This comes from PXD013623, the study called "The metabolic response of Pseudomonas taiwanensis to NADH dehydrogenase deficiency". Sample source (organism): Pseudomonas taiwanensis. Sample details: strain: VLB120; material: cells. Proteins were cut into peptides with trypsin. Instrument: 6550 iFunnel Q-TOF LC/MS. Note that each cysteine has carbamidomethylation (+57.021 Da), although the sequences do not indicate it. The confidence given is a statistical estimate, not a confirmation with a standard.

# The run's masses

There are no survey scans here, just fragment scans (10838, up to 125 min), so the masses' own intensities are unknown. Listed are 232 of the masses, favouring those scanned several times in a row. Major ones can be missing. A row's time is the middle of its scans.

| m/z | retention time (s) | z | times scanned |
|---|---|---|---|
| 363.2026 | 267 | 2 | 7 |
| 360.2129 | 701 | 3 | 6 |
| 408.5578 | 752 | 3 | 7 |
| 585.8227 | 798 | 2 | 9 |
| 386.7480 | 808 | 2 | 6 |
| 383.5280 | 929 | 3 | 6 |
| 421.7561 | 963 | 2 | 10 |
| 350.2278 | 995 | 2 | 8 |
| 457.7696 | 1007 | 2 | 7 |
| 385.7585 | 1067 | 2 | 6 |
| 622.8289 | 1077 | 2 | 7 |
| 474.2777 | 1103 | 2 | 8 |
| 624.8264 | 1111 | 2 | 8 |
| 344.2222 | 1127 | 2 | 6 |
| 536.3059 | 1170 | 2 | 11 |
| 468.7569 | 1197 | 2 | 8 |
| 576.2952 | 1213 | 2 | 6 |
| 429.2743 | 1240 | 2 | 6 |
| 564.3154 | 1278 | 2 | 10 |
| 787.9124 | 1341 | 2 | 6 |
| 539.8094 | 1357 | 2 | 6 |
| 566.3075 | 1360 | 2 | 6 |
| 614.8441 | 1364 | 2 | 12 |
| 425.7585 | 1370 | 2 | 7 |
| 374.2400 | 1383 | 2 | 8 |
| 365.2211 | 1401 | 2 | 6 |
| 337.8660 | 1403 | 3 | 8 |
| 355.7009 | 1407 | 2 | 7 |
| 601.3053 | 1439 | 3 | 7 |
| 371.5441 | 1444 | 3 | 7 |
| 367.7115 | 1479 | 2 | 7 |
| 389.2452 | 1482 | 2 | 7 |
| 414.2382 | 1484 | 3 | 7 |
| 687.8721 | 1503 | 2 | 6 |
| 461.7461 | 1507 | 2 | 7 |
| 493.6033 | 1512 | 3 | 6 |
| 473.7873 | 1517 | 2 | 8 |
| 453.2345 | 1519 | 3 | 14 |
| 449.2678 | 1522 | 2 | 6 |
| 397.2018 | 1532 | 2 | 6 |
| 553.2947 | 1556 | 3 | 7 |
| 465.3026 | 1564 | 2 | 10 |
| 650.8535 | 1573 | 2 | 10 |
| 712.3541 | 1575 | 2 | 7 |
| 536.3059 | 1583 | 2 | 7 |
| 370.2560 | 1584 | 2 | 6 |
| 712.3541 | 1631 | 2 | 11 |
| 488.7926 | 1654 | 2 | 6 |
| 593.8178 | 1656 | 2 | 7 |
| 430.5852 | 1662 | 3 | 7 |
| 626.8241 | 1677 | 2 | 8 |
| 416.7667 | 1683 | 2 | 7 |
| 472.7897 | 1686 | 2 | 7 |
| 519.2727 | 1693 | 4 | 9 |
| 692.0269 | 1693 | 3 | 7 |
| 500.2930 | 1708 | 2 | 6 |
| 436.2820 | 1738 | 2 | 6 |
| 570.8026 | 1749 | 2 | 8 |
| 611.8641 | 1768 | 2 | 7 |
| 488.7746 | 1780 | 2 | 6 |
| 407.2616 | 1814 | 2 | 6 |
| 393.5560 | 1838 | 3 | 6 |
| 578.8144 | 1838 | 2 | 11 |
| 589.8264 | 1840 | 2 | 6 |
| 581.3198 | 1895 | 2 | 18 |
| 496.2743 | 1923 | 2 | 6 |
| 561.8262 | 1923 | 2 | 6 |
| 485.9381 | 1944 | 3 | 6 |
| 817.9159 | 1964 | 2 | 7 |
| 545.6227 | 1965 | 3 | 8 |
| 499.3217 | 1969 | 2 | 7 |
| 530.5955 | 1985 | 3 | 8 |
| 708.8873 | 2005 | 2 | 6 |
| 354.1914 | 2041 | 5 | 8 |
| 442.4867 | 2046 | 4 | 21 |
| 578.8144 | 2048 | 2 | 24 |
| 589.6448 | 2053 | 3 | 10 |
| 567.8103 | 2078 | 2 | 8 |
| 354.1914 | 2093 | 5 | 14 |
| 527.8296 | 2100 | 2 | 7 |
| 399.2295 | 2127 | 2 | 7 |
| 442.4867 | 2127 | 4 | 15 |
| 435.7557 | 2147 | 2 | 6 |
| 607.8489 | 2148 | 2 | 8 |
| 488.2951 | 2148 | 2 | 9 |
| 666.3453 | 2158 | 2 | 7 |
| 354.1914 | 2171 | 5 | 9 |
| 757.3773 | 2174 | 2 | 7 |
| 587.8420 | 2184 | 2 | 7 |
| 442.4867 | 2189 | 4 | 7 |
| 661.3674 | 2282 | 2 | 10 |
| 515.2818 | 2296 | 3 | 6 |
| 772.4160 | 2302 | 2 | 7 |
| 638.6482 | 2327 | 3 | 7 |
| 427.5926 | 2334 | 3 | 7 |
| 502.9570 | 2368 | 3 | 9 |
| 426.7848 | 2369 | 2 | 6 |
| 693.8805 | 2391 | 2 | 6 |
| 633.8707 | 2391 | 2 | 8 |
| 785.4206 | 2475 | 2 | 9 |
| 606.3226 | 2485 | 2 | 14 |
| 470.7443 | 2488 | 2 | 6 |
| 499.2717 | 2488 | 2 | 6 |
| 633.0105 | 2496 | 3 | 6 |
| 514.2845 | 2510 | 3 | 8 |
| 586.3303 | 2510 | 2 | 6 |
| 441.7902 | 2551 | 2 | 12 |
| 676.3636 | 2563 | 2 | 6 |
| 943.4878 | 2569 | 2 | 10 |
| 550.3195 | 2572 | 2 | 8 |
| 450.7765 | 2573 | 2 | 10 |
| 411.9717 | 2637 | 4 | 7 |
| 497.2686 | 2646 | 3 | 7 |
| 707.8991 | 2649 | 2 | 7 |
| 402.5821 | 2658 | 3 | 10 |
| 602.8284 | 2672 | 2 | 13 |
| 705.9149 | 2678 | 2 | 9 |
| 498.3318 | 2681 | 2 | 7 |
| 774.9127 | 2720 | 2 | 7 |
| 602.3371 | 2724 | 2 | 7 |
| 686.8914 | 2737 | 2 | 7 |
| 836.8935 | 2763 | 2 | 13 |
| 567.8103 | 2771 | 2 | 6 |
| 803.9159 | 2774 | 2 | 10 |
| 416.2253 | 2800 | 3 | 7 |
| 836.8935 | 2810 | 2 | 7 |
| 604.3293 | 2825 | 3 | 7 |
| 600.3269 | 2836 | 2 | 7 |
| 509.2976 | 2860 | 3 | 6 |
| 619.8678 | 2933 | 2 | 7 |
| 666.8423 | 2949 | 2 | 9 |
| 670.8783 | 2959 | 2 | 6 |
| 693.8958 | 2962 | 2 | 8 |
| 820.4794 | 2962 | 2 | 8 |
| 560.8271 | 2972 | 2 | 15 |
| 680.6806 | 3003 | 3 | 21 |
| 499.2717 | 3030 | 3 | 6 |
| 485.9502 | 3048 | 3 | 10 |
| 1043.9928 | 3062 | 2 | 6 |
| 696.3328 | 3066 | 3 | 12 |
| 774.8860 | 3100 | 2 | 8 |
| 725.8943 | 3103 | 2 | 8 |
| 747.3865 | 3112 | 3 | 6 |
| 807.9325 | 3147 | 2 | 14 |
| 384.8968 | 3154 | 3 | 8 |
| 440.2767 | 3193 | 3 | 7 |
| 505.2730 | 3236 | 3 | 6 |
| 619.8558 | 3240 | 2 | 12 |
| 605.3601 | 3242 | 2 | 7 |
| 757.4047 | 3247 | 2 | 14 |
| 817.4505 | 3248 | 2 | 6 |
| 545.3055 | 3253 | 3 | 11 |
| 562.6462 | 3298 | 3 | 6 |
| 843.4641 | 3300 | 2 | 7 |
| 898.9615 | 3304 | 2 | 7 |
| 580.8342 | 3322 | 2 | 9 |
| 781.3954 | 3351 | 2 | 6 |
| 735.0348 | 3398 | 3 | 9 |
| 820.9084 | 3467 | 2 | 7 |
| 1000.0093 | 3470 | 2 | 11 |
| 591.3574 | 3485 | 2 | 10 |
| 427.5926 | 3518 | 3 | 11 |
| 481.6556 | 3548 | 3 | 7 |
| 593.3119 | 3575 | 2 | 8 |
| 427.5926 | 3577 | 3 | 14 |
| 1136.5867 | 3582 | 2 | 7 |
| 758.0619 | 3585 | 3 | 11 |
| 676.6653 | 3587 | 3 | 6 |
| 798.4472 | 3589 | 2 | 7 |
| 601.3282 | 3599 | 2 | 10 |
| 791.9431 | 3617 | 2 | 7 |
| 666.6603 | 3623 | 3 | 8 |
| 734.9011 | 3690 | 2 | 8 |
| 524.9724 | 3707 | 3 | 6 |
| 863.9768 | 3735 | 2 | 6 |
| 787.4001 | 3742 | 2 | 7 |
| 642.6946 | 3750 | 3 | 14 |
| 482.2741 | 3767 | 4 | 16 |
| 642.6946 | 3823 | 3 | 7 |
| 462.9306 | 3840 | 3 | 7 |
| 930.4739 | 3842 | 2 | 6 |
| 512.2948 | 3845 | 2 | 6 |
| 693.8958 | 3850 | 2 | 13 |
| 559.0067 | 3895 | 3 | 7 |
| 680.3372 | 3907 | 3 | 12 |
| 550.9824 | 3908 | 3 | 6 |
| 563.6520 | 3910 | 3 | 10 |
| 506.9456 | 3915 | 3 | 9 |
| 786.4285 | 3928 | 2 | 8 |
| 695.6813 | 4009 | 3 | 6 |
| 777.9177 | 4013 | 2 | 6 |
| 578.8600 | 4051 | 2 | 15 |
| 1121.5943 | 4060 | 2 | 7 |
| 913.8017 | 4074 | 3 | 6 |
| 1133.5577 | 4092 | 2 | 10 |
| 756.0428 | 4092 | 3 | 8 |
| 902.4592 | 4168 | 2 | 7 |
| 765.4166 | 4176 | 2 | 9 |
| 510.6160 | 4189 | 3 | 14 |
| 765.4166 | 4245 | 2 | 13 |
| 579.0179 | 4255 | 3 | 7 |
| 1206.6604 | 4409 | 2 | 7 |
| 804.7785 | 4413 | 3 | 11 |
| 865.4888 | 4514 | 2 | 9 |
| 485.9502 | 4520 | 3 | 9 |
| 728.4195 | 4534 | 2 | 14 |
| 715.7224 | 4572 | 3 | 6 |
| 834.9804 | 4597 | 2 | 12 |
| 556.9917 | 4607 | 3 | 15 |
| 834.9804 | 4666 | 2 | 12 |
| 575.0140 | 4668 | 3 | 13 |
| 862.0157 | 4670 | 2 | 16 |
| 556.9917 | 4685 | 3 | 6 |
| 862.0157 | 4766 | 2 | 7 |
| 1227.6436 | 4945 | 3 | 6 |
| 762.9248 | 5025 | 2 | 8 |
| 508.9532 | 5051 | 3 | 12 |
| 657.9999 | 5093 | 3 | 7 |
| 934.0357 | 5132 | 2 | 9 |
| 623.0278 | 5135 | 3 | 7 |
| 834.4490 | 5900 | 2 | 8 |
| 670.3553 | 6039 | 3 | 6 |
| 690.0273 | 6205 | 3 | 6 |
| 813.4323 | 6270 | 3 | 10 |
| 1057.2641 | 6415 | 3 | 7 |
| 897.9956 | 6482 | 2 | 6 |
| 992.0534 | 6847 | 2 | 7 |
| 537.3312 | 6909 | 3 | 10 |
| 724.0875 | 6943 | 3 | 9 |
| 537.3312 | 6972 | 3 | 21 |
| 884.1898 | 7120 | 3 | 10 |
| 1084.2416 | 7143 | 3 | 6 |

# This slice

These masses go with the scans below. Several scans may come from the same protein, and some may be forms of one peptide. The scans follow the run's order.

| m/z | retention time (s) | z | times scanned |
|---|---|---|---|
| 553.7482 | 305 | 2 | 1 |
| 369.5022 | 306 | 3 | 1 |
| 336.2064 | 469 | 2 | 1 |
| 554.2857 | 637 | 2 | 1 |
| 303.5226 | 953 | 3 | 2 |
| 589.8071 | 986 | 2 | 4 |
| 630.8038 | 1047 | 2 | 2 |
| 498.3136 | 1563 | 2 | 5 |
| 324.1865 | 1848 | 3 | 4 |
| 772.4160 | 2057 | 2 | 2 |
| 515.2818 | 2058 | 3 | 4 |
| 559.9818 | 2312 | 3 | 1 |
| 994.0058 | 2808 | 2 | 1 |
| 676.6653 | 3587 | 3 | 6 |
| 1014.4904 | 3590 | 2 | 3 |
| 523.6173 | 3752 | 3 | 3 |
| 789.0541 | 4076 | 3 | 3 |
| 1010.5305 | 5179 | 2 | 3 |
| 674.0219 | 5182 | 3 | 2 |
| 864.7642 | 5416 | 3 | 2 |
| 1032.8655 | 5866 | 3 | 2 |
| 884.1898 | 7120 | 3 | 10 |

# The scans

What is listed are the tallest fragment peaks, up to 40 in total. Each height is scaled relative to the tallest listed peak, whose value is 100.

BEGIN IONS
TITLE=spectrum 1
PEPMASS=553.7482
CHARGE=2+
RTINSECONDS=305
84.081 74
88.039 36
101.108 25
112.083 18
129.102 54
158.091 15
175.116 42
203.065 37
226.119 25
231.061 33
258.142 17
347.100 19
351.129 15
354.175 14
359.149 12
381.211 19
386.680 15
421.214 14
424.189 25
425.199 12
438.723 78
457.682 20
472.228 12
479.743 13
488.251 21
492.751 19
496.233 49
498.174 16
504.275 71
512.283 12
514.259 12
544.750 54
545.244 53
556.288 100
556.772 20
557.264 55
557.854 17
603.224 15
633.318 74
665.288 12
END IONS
Possible identities:
#1 DDDKEETVR | very strong
Protein: Adenylate kinase (adk, A0ABR6V521)
Peaks accounted for: y1 = 175.116; y4 = 504.275; y5 = 633.318; y6^2 = 381.211; y7^2 = 438.723; y8^2 = 496.233; b2 = 231.061; b5 = 603.224; y1-NH3 = 158.091; b8-H2O^2 = 457.682; a1 = 88.039; a2 = 203.065; precursor-H2O^2 = 544.750; precursor-NH3^2 = 545.244; internal KE = 258.142; imm. K-NH3 = 84.081; imm. K = 101.108

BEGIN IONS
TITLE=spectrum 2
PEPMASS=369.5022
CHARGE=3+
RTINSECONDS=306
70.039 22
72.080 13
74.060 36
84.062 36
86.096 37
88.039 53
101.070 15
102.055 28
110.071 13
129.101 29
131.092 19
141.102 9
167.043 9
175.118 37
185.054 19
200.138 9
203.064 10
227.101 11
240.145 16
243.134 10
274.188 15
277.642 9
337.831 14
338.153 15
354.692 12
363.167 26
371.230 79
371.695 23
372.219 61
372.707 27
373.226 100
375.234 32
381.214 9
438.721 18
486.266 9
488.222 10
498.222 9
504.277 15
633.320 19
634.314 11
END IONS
The same neutral mass as scan 1, in a different charge state and at about the same time. Shared peaks include scan 1's y1, y4, y5, y6^2 and y7^2.
Possible identities:
#1 DDDKEETVR | very strong
Protein: Adenylate kinase (adk, A0ABR6V521)
Peaks accounted for: y1 = 175.118; y2 = 274.188; y3 = 375.234; y4 = 504.277; y5 = 633.320; y6^2 = 381.214; y7^2 = 438.721; y4-H2O = 486.266; a1 = 88.039; a2 = 203.064; imm. V = 72.080; imm. T = 74.060; imm. E = 102.055

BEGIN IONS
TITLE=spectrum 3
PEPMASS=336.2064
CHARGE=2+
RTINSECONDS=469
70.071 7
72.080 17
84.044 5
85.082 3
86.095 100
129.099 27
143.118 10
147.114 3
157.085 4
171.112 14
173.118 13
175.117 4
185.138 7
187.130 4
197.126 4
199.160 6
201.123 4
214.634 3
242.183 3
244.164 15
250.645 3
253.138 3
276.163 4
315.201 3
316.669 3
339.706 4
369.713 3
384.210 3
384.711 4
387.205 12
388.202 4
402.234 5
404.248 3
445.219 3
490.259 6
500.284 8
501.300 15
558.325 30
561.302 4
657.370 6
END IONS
Possible identities:
#1 IGVSAPK | very strong
Protein: Translational regulator CsrA (csrA, A0A7L9GFK9)
Peaks accounted for: y1 = 147.114; y2 = 244.164; y3 = 315.201; y4 = 402.234; y5 = 501.300; y6 = 558.325; b2 = 171.112; a2 = 143.118; a3 = 242.183; imm. V = 72.080; imm. L/I = 86.095

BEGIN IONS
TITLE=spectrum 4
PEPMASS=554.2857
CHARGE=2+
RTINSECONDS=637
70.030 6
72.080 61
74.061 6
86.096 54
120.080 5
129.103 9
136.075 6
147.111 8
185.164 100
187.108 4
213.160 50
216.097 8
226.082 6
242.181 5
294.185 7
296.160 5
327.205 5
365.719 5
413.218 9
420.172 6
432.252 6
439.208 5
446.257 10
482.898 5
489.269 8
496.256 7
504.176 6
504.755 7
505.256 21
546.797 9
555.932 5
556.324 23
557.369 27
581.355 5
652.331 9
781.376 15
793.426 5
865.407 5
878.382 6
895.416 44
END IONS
Possible identities:
#1 VINEYGGDIK | very strong
Protein: Fructose-1,6-bisphosphate aldolase (fba, A0ABR6V3C3)
Peaks accounted for: y1 = 147.111; y4 = 432.252; y5 = 489.269; y6 = 652.331; y7 = 781.376; y8 = 895.416; y9^2 = 504.755; b2 = 213.160; b3 = 327.205; y1-H2O = 129.103; y8-NH3 = 878.382; y8-H2O^2 = 439.208; a2 = 185.164; imm. V = 72.080; imm. L/I = 86.096; imm. Y = 136.075

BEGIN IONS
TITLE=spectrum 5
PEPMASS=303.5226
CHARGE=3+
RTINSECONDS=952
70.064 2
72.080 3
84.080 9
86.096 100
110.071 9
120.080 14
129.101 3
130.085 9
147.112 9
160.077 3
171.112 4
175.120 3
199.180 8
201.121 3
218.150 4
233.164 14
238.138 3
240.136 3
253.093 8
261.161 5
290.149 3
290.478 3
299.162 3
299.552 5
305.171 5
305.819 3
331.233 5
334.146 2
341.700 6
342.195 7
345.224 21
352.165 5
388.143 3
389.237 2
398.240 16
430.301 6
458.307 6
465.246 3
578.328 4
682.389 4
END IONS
Possible identities:
#1 LLDHVLAK | very strong
Protein: Threonine synthase (ICN73_11875, A0A7L9GLX9)
Peaks accounted for: y1 = 147.112; y2 = 218.150; y3 = 331.233; y4 = 430.301; y6 = 682.389; y6^2 = 341.700; y7^2 = 398.240; b4^2 = 240.136; b5 = 578.328; y1-H2O = 129.101; y1-NH3 = 130.085; y2-NH3 = 201.121; y7-H2O^2 = 389.237; a2 = 199.180; internal DH = 253.093; internal LDHV = 465.246; imm. V = 72.080; imm. K-NH3 = 84.080; imm. L/I = 86.096; imm. H = 110.071

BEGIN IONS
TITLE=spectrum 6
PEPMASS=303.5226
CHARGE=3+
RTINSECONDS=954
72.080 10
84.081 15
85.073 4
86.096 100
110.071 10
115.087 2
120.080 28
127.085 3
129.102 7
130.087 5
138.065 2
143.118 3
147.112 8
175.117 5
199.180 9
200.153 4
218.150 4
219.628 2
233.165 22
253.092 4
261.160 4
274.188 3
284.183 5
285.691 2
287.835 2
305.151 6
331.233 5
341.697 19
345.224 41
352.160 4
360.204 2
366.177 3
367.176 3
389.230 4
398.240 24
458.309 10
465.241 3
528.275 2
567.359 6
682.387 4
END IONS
Same precursor as scan 5 and at about the same time. Recurring here: that scan's y1, y2, y3, y6, y6^2 and y7^2.
Possible identities:
#1 LLDHVLAK | very strong
Protein: Threonine synthase (ICN73_11875, A0A7L9GLX9)
Peaks accounted for: y1 = 147.112; y2 = 218.150; y3 = 331.233; y5 = 567.359; y5^2 = 284.183; y6 = 682.387; y6^2 = 341.697; y7^2 = 398.240; y1-H2O = 129.102; y1-NH3 = 130.087; y7-H2O^2 = 389.230; a2 = 199.180; internal DH = 253.092; internal DHV = 352.160; internal LDH = 366.177; internal LDHV = 465.241; imm. V = 72.080; imm. K-NH3 = 84.081; imm. L/I = 86.096; imm. H = 110.071

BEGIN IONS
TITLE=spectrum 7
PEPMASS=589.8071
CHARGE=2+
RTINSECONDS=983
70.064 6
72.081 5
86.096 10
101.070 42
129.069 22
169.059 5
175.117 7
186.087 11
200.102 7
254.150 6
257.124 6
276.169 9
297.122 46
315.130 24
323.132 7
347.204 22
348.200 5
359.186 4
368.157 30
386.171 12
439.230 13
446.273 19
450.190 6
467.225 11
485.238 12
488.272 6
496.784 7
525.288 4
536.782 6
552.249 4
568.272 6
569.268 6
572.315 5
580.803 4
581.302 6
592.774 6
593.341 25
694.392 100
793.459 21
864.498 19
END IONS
Possible identities:
#1 EGQAVTFVATR | very strong
Protein: Cold-shock protein (HU747_21455, A0ABR6VCH1)
Peaks accounted for: y1 = 175.117; y2 = 276.169; y3 = 347.204; y4 = 446.273; y5 = 593.341; y6 = 694.392; y7 = 793.459; y8 = 864.498; y9^2 = 496.784; y10^2 = 525.288; b3 = 315.130; b4 = 386.171; b5 = 485.238; y9-NH3^2 = 488.272; b2-H2O = 169.059; b3-H2O = 297.122; b4-H2O = 368.157; b5-H2O = 467.225; b6-H2O = 568.272; b6-NH3 = 569.268; precursor-H2O^2 = 580.803; precursor-NH3^2 = 581.302; internal GQ = 186.087; internal QA = 200.102; internal GQA = 257.124; imm. V = 72.081; imm. Q = 101.070

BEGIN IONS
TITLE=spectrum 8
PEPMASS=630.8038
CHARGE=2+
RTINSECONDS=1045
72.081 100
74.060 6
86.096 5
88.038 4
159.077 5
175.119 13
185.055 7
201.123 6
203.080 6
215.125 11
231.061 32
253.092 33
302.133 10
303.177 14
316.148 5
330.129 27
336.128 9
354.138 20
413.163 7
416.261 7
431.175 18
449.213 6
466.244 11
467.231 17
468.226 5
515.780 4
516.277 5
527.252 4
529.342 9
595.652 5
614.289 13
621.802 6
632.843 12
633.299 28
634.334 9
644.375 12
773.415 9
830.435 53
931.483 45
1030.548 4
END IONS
Possible identities:
#1 DDVTGEDLIQR | very strong
Protein: Adenylate kinase (adk, A0ABR6V521)
Peaks accounted for: y1 = 175.119; y2 = 303.177; y3 = 416.261; y4 = 529.342; y5 = 644.375; y6 = 773.415; y7 = 830.435; y8 = 931.483; y8^2 = 466.244; y9 = 1030.548; y9^2 = 515.780; b2 = 231.061; b3 = 330.129; b4 = 431.175; b4-H2O = 413.163; a1 = 88.038; a3 = 302.133; precursor-H2O^2 = 621.802; internal TG = 159.077; internal VT = 201.123; internal DVT = 316.148; imm. V = 72.081; imm. T = 74.060; imm. L/I = 86.096; y9^2 iso1 = 516.277

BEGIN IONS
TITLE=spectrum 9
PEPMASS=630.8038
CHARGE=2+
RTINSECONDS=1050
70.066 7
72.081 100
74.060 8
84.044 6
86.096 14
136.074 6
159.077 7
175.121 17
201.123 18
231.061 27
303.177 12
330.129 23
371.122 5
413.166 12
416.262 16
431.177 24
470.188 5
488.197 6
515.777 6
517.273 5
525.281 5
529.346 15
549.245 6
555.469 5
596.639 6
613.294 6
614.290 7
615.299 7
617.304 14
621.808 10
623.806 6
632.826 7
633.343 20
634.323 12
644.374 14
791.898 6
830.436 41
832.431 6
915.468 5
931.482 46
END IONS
The same precursor as scan 8 and at about the same time. Recurring here: that scan's y1, y2, y3, y4, y5, y7, y8 and y9^2.
Possible identities:
#1 DDVTGEDLIQR | very strong
Protein: Adenylate kinase (adk, A0ABR6V521)
Peaks accounted for: y1 = 175.121; y2 = 303.177; y3 = 416.262; y4 = 529.346; y5 = 644.374; y7 = 830.436; y8 = 931.482; y9^2 = 515.777; b2 = 231.061; b3 = 330.129; b4 = 431.177; b5 = 488.197; b4-H2O = 413.166; b5-H2O = 470.188; precursor-H2O^2 = 621.808; internal TG = 159.077; internal VT = 201.123; imm. V = 72.081; imm. T = 74.060; imm. E-H2O = 84.044; imm. L/I = 86.096

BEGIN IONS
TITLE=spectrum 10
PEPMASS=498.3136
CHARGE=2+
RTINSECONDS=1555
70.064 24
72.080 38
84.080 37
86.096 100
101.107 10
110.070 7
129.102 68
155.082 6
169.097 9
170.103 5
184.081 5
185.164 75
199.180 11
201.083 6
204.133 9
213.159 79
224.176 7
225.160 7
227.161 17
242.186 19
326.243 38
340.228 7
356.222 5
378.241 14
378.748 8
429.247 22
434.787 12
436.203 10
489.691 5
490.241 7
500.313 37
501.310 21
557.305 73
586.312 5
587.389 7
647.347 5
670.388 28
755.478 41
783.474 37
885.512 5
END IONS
Possible identities:
#1 VILLGAPGAGK | very strong
Protein: Adenylate kinase (adk, A0ABR6V521)
Peaks accounted for: y2 = 204.133; y5 = 429.247; y7 = 557.305; y8 = 670.388; y9 = 783.474; b2 = 213.159; b3 = 326.243; y1-H2O = 129.102; a2 = 185.164; internal PG = 155.082; internal AP = 169.097; imm. P = 70.064; imm. V = 72.080; imm. K-NH3 = 84.080; imm. L/I = 86.096; imm. K = 101.107

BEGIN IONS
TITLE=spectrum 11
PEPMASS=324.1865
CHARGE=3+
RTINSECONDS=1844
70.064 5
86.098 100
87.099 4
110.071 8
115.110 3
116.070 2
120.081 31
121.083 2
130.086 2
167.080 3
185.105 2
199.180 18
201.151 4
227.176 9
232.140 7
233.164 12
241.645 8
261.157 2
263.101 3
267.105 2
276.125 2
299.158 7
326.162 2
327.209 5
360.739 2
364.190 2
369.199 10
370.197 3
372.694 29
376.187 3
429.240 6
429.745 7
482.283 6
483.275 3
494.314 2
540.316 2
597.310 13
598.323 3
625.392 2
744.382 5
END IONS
Possible identities:
#1 LLFDLHGR | very strong
Protein: Threonine synthase (ICN73_11875, A0A7L9GLX9)
Peaks accounted for: y2 = 232.140; y3 = 369.199; y3^2 = 185.105; y4 = 482.283; y4^2 = 241.645; y5 = 597.310; y5^2 = 299.158; y6 = 744.382; y6^2 = 372.694; y7^2 = 429.240; b2 = 227.176; a2 = 199.180; internal FD = 263.101; internal LFD = 376.187; imm. L/I = 86.098; imm. H = 110.071; imm. F = 120.081; imm. F iso1 = 121.083

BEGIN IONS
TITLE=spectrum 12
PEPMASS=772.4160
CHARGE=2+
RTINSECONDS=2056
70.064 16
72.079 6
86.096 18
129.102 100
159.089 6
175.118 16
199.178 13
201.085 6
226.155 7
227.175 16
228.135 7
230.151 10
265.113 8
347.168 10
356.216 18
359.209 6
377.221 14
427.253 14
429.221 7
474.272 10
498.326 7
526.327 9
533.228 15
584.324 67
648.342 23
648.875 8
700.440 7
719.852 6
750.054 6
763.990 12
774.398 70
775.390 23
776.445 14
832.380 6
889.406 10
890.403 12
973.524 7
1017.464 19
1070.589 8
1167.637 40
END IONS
Possible identities:
#1 FTKPPTGDILAIDR | strong
Protein: Fructose-1,6-bisphosphate aldolase (fba, A0ABR6V3C3)
Peaks accounted for: y1 = 175.118; y6 = 700.440; y9 = 973.524; y11 = 1167.637; y11^2 = 584.324; b3 = 377.221; b4 = 474.272; b10 = 1070.589; b3-H2O = 359.209; imm. P = 70.064; imm. L/I = 86.096

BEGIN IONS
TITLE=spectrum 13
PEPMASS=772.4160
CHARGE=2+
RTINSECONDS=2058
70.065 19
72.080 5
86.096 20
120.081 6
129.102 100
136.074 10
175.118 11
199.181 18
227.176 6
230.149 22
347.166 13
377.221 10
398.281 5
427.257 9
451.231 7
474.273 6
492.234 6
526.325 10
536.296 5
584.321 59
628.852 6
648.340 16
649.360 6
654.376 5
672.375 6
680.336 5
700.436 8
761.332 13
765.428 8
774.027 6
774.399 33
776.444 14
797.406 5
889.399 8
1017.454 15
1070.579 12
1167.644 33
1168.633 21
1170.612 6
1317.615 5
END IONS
Same precursor as scan 12 and at about the same time. Recurring here: scan 12's b3, b4, b10, y1, y6, y11 and y11^2.
Possible identities:
#1 FTKPPTGDILAIDR | strong
Protein: Fructose-1,6-bisphosphate aldolase (fba, A0ABR6V3C3)
Peaks accounted for: y1 = 175.118; y6 = 700.436; y11 = 1167.644; y11^2 = 584.321; b3 = 377.221; b4 = 474.273; b6 = 672.375; b10 = 1070.579; imm. P = 70.065; imm. L/I = 86.096; imm. F = 120.081

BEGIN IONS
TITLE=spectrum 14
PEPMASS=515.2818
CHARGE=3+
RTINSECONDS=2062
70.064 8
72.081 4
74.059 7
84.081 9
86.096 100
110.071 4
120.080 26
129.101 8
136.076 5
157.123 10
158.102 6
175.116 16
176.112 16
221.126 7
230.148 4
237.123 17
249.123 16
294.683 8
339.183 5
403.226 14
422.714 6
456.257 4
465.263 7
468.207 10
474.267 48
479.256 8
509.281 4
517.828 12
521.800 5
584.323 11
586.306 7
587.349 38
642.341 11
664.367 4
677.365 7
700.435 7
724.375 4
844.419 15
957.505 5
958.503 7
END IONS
The same neutral mass as scan 12, at another charge and at about the same time. Recurring here: that scan's b4, y1, y6 and y11^2.
Possible identities:
#1 FTKPPTGDILAIDR | very strong
Protein: Fructose-1,6-bisphosphate aldolase (fba, A0ABR6V3C3)
Peaks accounted for: y1 = 175.116; y3 = 403.226; y5 = 587.349; y6 = 700.435; y11^2 = 584.323; b2 = 249.123; b4 = 474.267; b8 = 844.419; b8^2 = 422.714; b9 = 957.505; b9^2 = 479.256; b4-H2O = 456.257; a2 = 221.126; precursor-H2O^3 = 509.281; internal TK = 230.148; internal PPTGD = 468.207; imm. P = 70.064; imm. T = 74.059; imm. K-NH3 = 84.081; imm. L/I = 86.096; imm. F = 120.080

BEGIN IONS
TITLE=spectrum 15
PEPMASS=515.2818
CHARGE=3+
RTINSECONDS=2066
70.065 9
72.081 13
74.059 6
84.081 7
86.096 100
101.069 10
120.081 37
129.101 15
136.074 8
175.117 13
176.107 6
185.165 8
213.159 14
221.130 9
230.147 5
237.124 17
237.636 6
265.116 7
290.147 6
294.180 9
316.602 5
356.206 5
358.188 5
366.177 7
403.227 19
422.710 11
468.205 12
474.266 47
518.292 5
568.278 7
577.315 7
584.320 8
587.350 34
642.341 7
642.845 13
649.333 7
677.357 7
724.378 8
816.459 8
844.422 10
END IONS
Same precursor as scan 14 and at about the same time. Shared peaks include that scan's b4, b8, b8^2, y1, y3, y5 and y11^2.
Possible identities:
#1 FTKPPTGDILAIDR | very strong
Protein: Fructose-1,6-bisphosphate aldolase (fba, A0ABR6V3C3)
Peaks accounted for: y1 = 175.117; y2 = 290.147; y3 = 403.227; y5 = 587.350; y5^2 = 294.180; y11^2 = 584.320; b4 = 474.266; b4^2 = 237.636; b8 = 844.422; b8^2 = 422.710; a2 = 221.130; internal TK = 230.147; internal PPTGD = 468.205; imm. P = 70.065; imm. T = 74.059; imm. K-NH3 = 84.081; imm. L/I = 86.096; imm. F = 120.081

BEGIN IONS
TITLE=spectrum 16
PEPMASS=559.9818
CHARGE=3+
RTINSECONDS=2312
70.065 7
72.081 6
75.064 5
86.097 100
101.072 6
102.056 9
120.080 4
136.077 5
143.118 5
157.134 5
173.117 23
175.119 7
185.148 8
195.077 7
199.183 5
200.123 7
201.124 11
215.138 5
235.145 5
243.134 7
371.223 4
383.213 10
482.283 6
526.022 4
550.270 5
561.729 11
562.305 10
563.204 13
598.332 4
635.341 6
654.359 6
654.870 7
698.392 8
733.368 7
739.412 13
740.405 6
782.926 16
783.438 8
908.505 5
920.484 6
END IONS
Possible identities:
#1 ISGLNATLAQNIVAHR | strong
Protein: RNA-binding transcriptional accessory protein (HU747_15925, A0ABR6V9A9)
Peaks accounted for: y1 = 175.119; y3 = 383.213; y4 = 482.283; y8 = 908.505; y12^2 = 654.359; y14^2 = 739.412; y15^2 = 782.926; b2 = 201.124; b4 = 371.223; internal TL = 215.138; imm. V = 72.081; imm. L/I = 86.097; imm. Q = 101.072

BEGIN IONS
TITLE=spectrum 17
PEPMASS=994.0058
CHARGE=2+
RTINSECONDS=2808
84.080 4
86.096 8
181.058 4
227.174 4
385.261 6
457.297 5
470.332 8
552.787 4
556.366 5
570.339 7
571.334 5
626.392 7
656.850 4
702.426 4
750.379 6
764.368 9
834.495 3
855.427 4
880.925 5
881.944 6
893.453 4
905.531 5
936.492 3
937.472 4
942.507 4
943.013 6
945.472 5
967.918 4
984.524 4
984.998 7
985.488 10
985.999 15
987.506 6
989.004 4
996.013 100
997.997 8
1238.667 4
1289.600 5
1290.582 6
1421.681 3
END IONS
Possible identities:
#1 ILEETYGEFAHAAVAPLR | strong
Protein: Threonine synthase (ICN73_11875, A0A7L9GLX9)
Peaks accounted for: y3 = 385.261; y6 = 626.392; y8 = 834.495; y9 = 905.531; y12 = 1238.667; y16^2 = 880.925; y17^2 = 937.472; b2 = 227.174; b11 = 1290.582; precursor-H2O^2 = 984.998; precursor-NH3^2 = 985.488; imm. L/I = 86.096

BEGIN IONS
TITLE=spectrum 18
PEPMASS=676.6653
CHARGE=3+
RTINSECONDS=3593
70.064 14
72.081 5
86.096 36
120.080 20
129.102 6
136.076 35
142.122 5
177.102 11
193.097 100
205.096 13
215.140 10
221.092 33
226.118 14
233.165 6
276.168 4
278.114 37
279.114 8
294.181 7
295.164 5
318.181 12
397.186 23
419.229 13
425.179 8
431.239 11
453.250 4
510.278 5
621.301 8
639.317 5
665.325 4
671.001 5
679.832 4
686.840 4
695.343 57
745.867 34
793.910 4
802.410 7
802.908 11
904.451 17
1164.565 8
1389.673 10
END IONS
Possible identities:
#1 GYGFITPQSGDDLFVHFK | very strong
Protein: Cold-shock protein (HU747_21455, A0ABR6VCH1)
Peaks accounted for: y2 = 294.181; y3 = 431.239; y7^2 = 453.250; y10 = 1164.565; y12 = 1389.673; y12^2 = 695.343; y13^2 = 745.867; y14^2 = 802.410; y16^2 = 904.451; b2 = 221.092; b3 = 278.114; b4 = 425.179; b6 = 639.317; y1-H2O = 129.102; y2-H2O = 276.168; b6-H2O = 621.301; a2 = 193.097; a4 = 397.186; internal GF-CO = 177.102; internal GF = 205.096; internal IT = 215.140; internal PQ = 226.118; internal GFI = 318.181; internal GFIT = 419.229; imm. P = 70.064; imm. V = 72.081; imm. L/I = 86.096; imm. F = 120.080; imm. Y = 136.076; y14^2 iso1 = 802.908

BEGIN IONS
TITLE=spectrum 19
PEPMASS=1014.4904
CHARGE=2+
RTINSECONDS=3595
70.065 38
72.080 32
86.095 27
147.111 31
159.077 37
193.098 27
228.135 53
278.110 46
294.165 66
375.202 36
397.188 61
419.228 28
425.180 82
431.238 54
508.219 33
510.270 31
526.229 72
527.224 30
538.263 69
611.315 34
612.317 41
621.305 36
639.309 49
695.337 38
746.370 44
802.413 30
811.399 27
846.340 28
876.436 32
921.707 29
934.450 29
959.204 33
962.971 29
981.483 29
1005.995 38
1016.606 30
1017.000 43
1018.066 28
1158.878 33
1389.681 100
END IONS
Same neutral mass as scan 18, at another charge and at about the same time. The peaks in common include scan 18's b3, b4, b6, y3, y12, y12^2 and y14^2.
Possible identities:
#1 GYGFITPQSGDDLFVHFK | strong
Protein: Cold-shock protein (HU747_21455, A0ABR6VCH1)
Peaks accounted for: y1 = 147.111; y3 = 431.238; y12 = 1389.681; y12^2 = 695.337; y14^2 = 802.413; b3 = 278.110; b4 = 425.180; b5 = 538.263; b6 = 639.309; b6-H2O = 621.305; a2 = 193.098; a4 = 397.188; a5 = 510.270; a6 = 611.315; precursor-NH3^2 = 1005.995; internal GFIT = 419.228; imm. P = 70.065; imm. V = 72.080; imm. L/I = 86.095

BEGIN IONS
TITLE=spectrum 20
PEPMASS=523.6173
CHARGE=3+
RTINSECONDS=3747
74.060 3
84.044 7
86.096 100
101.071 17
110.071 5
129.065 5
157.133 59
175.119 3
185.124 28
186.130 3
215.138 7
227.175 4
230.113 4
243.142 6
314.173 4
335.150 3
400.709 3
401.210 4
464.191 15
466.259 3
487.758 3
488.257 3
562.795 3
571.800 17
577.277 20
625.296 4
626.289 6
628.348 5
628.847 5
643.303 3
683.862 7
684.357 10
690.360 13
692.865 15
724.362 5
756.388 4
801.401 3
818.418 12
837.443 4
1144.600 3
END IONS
Possible identities:
#1 ALELPAHLSDLFSR | very strong
Protein: Threonine synthase (ICN73_11875, A0A7L9GLX9)
Peaks accounted for: y1 = 175.119; y6 = 724.362; y7 = 837.443; y8^2 = 487.758; y10^2 = 571.800; y11^2 = 628.348; y12^2 = 692.865; b3 = 314.173; y10-H2O^2 = 562.795; y12-H2O^2 = 683.862; y12-NH3^2 = 684.357; a2 = 157.133; imm. E-H2O = 84.044; imm. L/I = 86.096; imm. H = 110.071; y8^2 iso1 = 488.257; y11^2 iso1 = 628.847

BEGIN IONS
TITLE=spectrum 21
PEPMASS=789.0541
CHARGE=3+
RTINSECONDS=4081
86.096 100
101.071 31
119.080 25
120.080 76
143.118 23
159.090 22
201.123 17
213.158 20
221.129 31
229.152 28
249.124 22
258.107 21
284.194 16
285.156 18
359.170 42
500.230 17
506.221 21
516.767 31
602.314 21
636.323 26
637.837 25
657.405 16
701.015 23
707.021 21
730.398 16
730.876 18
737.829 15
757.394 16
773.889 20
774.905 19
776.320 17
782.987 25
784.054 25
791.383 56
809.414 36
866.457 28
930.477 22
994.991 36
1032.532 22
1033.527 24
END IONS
Possible identities:
#1 FTQEEIASWAGLPYHELAFR | strong
Protein: Threonine synthase (ICN73_11875, A0A7L9GLX9)
Peaks accounted for: y8 = 1032.532; y8^2 = 516.767; y13^2 = 773.889; y14^2 = 809.414; y16^2 = 930.477; y17^2 = 994.991; b2 = 249.124; b4 = 506.221; b3-H2O = 359.170; a2 = 221.129; internal QE = 258.107; imm. L/I = 86.096; imm. Q = 101.071; imm. F = 120.080; imm. W = 159.090; y8 iso1 = 1033.527

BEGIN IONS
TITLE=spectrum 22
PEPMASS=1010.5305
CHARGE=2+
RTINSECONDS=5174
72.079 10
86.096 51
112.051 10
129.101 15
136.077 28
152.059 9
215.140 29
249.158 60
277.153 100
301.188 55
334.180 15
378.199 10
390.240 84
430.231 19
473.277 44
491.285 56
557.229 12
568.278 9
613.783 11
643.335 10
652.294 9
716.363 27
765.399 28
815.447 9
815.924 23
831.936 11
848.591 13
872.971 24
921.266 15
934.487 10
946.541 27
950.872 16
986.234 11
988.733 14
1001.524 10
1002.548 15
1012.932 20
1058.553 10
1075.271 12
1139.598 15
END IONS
Possible identities:
#1 YILTPDIFDIIANTEPGK | strong
Protein: UTP--glucose-1-phosphate uridylyltransferase (galU, A0ABR6V0T3)
Peaks accounted for: y3 = 301.188; y4 = 430.231; y7 = 716.363; y14^2 = 765.399; y15^2 = 815.924; b2 = 277.153; b3 = 390.240; b4 = 491.285; b4-H2O = 473.277; a2 = 249.158; precursor-H2O^2 = 1001.524; internal LT = 215.140; imm. L/I = 86.096; imm. Y = 136.077

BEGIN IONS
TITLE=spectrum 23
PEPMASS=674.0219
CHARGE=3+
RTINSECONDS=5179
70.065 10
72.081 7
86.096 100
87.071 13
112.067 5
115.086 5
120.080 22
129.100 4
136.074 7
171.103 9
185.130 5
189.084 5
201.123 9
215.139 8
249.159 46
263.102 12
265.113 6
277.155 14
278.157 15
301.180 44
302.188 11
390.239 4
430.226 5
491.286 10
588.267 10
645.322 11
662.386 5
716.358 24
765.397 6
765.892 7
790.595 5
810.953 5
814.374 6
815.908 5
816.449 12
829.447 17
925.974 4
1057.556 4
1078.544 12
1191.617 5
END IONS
Same neutral mass as scan 22, at another charge and at about the same time. Shared peaks include scan 22's b2, b3, b4, y4, y7 and y14^2.
Possible identities:
#1 YILTPDIFDIIANTEPGK | very strong
Protein: UTP--glucose-1-phosphate uridylyltransferase (galU, A0ABR6V0T3)
Peaks accounted for: y4 = 430.226; y6 = 645.322; y7 = 716.358; y8 = 829.447; y10 = 1057.556; y14^2 = 765.397; b2 = 277.155; b3 = 390.239; b4 = 491.286; b7 = 816.449; b9 = 1078.544; b10 = 1191.617; a2 = 249.159; internal IA = 185.130; internal LT = 215.139; internal FD = 263.102; internal PDIFD = 588.267; imm. P = 70.065; imm. L/I = 86.096; imm. F = 120.080; imm. Y = 136.074; y14^2 iso1 = 765.892

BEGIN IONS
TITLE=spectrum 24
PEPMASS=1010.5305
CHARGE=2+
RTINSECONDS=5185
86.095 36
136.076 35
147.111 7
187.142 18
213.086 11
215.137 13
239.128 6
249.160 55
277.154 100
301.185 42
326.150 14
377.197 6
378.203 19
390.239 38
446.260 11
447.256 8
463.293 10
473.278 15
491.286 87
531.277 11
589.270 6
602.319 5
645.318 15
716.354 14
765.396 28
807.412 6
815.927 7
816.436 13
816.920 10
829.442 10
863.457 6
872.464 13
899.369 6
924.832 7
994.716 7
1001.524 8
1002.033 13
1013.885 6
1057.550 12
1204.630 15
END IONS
The same precursor as scan 22 and at about the same time. Recurring here: scan 22's b2, b3, b4, y3, y7, y14^2 and y15^2.
Possible identities:
#1 YILTPDIFDIIANTEPGK | very strong
Protein: UTP--glucose-1-phosphate uridylyltransferase (galU, A0ABR6V0T3)
Peaks accounted for: y1 = 147.111; y3 = 301.185; y5 = 531.277; y6 = 645.318; y7 = 716.354; y8 = 829.442; y10 = 1057.550; y11 = 1204.630; y14^2 = 765.396; y15^2 = 815.927; y16^2 = 872.464; b2 = 277.154; b3 = 390.239; b4 = 491.286; b7 = 816.436; y15-NH3^2 = 807.412; y16-H2O^2 = 863.457; b4-H2O = 473.278; a2 = 249.160; a4 = 463.293; precursor-H2O^2 = 1001.524; precursor-NH3^2 = 1002.033; internal LT-CO = 187.142; internal PD = 213.086; internal LT = 215.137; imm. L/I = 86.095; imm. Y = 136.076

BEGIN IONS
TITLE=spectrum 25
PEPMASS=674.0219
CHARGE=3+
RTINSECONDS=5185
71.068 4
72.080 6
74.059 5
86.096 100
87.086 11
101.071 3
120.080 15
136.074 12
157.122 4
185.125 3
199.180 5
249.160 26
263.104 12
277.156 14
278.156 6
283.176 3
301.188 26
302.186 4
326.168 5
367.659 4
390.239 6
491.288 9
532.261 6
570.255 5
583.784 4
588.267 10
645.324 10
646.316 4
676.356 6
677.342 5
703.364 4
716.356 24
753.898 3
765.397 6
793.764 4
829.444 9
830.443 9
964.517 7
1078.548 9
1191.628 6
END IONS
The same precursor as scan 23 and at about the same time. The peaks in common include scan 23's b3, b4, b9, b10, y6, y7, y8 and y14^2.
Possible identities:
#1 YILTPDIFDIIANTEPGK | very strong
Protein: UTP--glucose-1-phosphate uridylyltransferase (galU, A0ABR6V0T3)
Peaks accounted for: y1^2 = 74.059; y3 = 301.188; y6 = 645.324; y7 = 716.356; y8 = 829.444; y14^2 = 765.397; b2 = 277.156; b3 = 390.239; b4 = 491.288; b6 = 703.364; b9 = 1078.548; b10 = 1191.628; y3-H2O = 283.176; a2 = 249.160; internal FD = 263.104; internal PDIFD = 588.267; imm. L/I = 86.096; imm. F = 120.080; imm. Y = 136.074; y8 iso1 = 830.443

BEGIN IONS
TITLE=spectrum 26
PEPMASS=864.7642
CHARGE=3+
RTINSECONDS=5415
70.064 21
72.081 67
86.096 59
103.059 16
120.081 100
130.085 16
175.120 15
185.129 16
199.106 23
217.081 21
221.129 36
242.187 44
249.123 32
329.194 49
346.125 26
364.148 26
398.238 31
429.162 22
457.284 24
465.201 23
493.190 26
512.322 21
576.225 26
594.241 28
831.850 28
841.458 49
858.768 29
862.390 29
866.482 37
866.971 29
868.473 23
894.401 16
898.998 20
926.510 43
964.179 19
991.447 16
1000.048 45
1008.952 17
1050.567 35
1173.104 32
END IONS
Possible identities:
#1 FTDETFGLPTVTDILQELDKPGR | strong
Protein: RNA-binding transcriptional accessory protein (HU747_15925, A0ABR6V9A9)
Peaks accounted for: y1 = 175.120; y3 = 329.194; y4 = 457.284; y15^2 = 841.458; y17^2 = 926.510; y18^2 = 1000.048; y19^2 = 1050.567; b2 = 249.123; b3 = 364.148; b4 = 493.190; b5 = 594.241; b5-H2O = 576.225; a2 = 221.129; precursor-H2O^3 = 858.768; internal PT = 199.106; internal TD = 217.081; internal TDE = 346.125; imm. P = 70.064; imm. V = 72.081; imm. L/I = 86.096; imm. F = 120.081

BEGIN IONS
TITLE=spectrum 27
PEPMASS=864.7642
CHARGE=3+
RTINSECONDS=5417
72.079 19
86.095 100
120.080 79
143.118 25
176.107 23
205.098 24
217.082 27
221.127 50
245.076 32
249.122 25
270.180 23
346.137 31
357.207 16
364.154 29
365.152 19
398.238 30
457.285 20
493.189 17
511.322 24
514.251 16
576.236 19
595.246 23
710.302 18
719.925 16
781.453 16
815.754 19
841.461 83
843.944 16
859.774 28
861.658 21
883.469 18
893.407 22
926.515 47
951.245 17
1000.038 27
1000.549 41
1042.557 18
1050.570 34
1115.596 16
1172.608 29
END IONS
The same precursor as scan 26 and at about the same time. Shared peaks include scan 26's b2, b3, b4, y4, y15^2, y17^2, y18^2 and y19^2.
Possible identities:
#1 FTDETFGLPTVTDILQELDKPGR | strong
Protein: RNA-binding transcriptional accessory protein (HU747_15925, A0ABR6V9A9)
Peaks accounted for: y4 = 457.285; y15^2 = 841.461; y17^2 = 926.515; y18^2 = 1000.038; y19^2 = 1050.570; y21^2 = 1172.608; y22^3 = 815.754; b2 = 249.122; b3 = 364.154; b4 = 493.189; b3-H2O = 346.137; b5-H2O = 576.236; b8-H2O = 893.407; a2 = 221.127; internal FG = 205.098; internal TD = 217.082; internal DE = 245.076; internal PTVTD = 514.251; imm. V = 72.079; imm. L/I = 86.095; imm. F = 120.080

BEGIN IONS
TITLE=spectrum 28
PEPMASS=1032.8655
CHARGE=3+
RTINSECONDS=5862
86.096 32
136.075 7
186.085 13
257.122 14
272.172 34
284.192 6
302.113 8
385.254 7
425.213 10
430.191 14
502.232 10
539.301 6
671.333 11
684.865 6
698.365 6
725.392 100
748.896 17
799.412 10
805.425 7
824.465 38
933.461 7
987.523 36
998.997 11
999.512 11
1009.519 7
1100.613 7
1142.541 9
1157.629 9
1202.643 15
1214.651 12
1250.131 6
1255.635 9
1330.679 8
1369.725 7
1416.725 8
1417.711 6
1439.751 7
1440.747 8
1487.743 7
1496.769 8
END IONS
Possible identities:
#1 GQAPALNFEDVLLAGLASDGGLYVPENLPR | very strong
Protein: Threonine synthase (ICN73_11875, A0A7L9GLX9)
Peaks accounted for: y2 = 272.172; y3 = 385.254; y6 = 725.392; y7 = 824.465; y8 = 987.523; y9 = 1100.613; y10 = 1157.629; y11 = 1214.651; y13 = 1416.725; y14 = 1487.743; b2 = 186.085; b3 = 257.122; b5 = 425.213; b8 = 799.412; b11 = 1142.541; b12 = 1255.635; b14 = 1439.751; b15 = 1496.769; imm. L/I = 86.096; imm. Y = 136.075; b14 iso1 = 1440.747

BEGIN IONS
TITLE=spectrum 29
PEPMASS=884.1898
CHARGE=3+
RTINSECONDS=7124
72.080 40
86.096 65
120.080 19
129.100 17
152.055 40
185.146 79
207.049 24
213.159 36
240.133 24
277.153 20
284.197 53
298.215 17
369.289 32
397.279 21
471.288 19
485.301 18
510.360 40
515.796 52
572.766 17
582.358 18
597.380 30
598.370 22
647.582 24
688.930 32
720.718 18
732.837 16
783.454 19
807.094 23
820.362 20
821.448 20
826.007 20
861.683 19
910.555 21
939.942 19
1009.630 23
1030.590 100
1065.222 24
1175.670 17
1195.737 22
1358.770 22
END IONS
Possible identities: no reliable match

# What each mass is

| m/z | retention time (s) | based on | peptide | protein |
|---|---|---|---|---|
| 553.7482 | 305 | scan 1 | DDDKEETVR | adk |
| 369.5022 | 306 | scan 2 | DDDKEETVR | adk |
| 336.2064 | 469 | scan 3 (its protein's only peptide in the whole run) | IGVSAPK | csrA (rests on one peptide) |
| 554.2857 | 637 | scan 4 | VINEYGGDIK | fba |
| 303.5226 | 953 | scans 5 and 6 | LLDHVLAK | Threonine synthase (A0A7L9GLX9) |
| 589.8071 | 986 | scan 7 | EGQAVTFVATR | Cold-shock protein (A0ABR6VCH1) |
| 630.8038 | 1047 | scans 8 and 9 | DDVTGEDLIQR | adk |
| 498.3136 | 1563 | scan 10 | VILLGAPGAGK | adk |
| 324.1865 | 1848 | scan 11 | LLFDLHGR | Threonine synthase (A0A7L9GLX9) |
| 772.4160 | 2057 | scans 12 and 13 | FTKPPTGDILAIDR | fba |
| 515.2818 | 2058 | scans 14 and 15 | FTKPPTGDILAIDR | fba |
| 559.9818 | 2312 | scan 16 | ISGLNATLAQNIVAHR | RNA-binding transcriptional accessory protein (A0ABR6V9A9) |
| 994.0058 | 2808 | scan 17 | ILEETYGEFAHAAVAPLR | Threonine synthase (A0A7L9GLX9) |
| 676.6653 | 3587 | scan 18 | GYGFITPQSGDDLFVHFK | Cold-shock protein (A0ABR6VCH1) |
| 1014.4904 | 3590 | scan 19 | GYGFITPQSGDDLFVHFK | Cold-shock protein (A0ABR6VCH1) |
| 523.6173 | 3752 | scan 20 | ALELPAHLSDLFSR | Threonine synthase (A0A7L9GLX9) |
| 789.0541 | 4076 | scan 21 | FTQEEIASWAGLPYHELAFR | Threonine synthase (A0A7L9GLX9) |
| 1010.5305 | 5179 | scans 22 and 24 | YILTPDIFDIIANTEPGK | galU |
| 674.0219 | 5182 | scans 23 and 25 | YILTPDIFDIIANTEPGK | galU |
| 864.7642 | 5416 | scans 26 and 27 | FTDETFGLPTVTDILQELDKPGR | RNA-binding transcriptional accessory protein (A0ABR6V9A9) |
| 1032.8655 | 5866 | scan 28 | GQAPALNFEDVLLAGLASDGGLYVPENLPR | Threonine synthase (A0A7L9GLX9) |
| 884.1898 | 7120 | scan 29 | unknown | - |

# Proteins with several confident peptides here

- Scans 1, 2, 8, 9 and 10: 3 peptides of Adenylate kinase (adk, A0ABR6V521). These scans cover residues 3-13 and 146-165 of its 216 residues.
- Scans 4, 12, 13, 14 and 15: 2 peptides of Fructose-1,6-bisphosphate aldolase (fba, A0ABR6V3C3). These scans cover residues 203-216 and 244-253 of its 354 residues.
- Scans 5, 6, 11, 17, 20, 21 and 28: 6 peptides of Threonine synthase (ICN73_11875, A0A7L9GLX9). These scans cover residues 8-57, 75-92, 122-129, 319-326 and 428-441 of its 469 residues.
- Scans 7, 18 and 19: 2 peptides of Cold-shock protein (HU747_21455, A0ABR6VCH1). These scans cover residues 17-34 and 46-56 of its 69 residues.
- Scans 16, 26 and 27: 2 peptides of RNA-binding transcriptional accessory protein (HU747_15925, A0ABR6V9A9). These scans cover residues 507-522 and 603-625 of its 775 residues.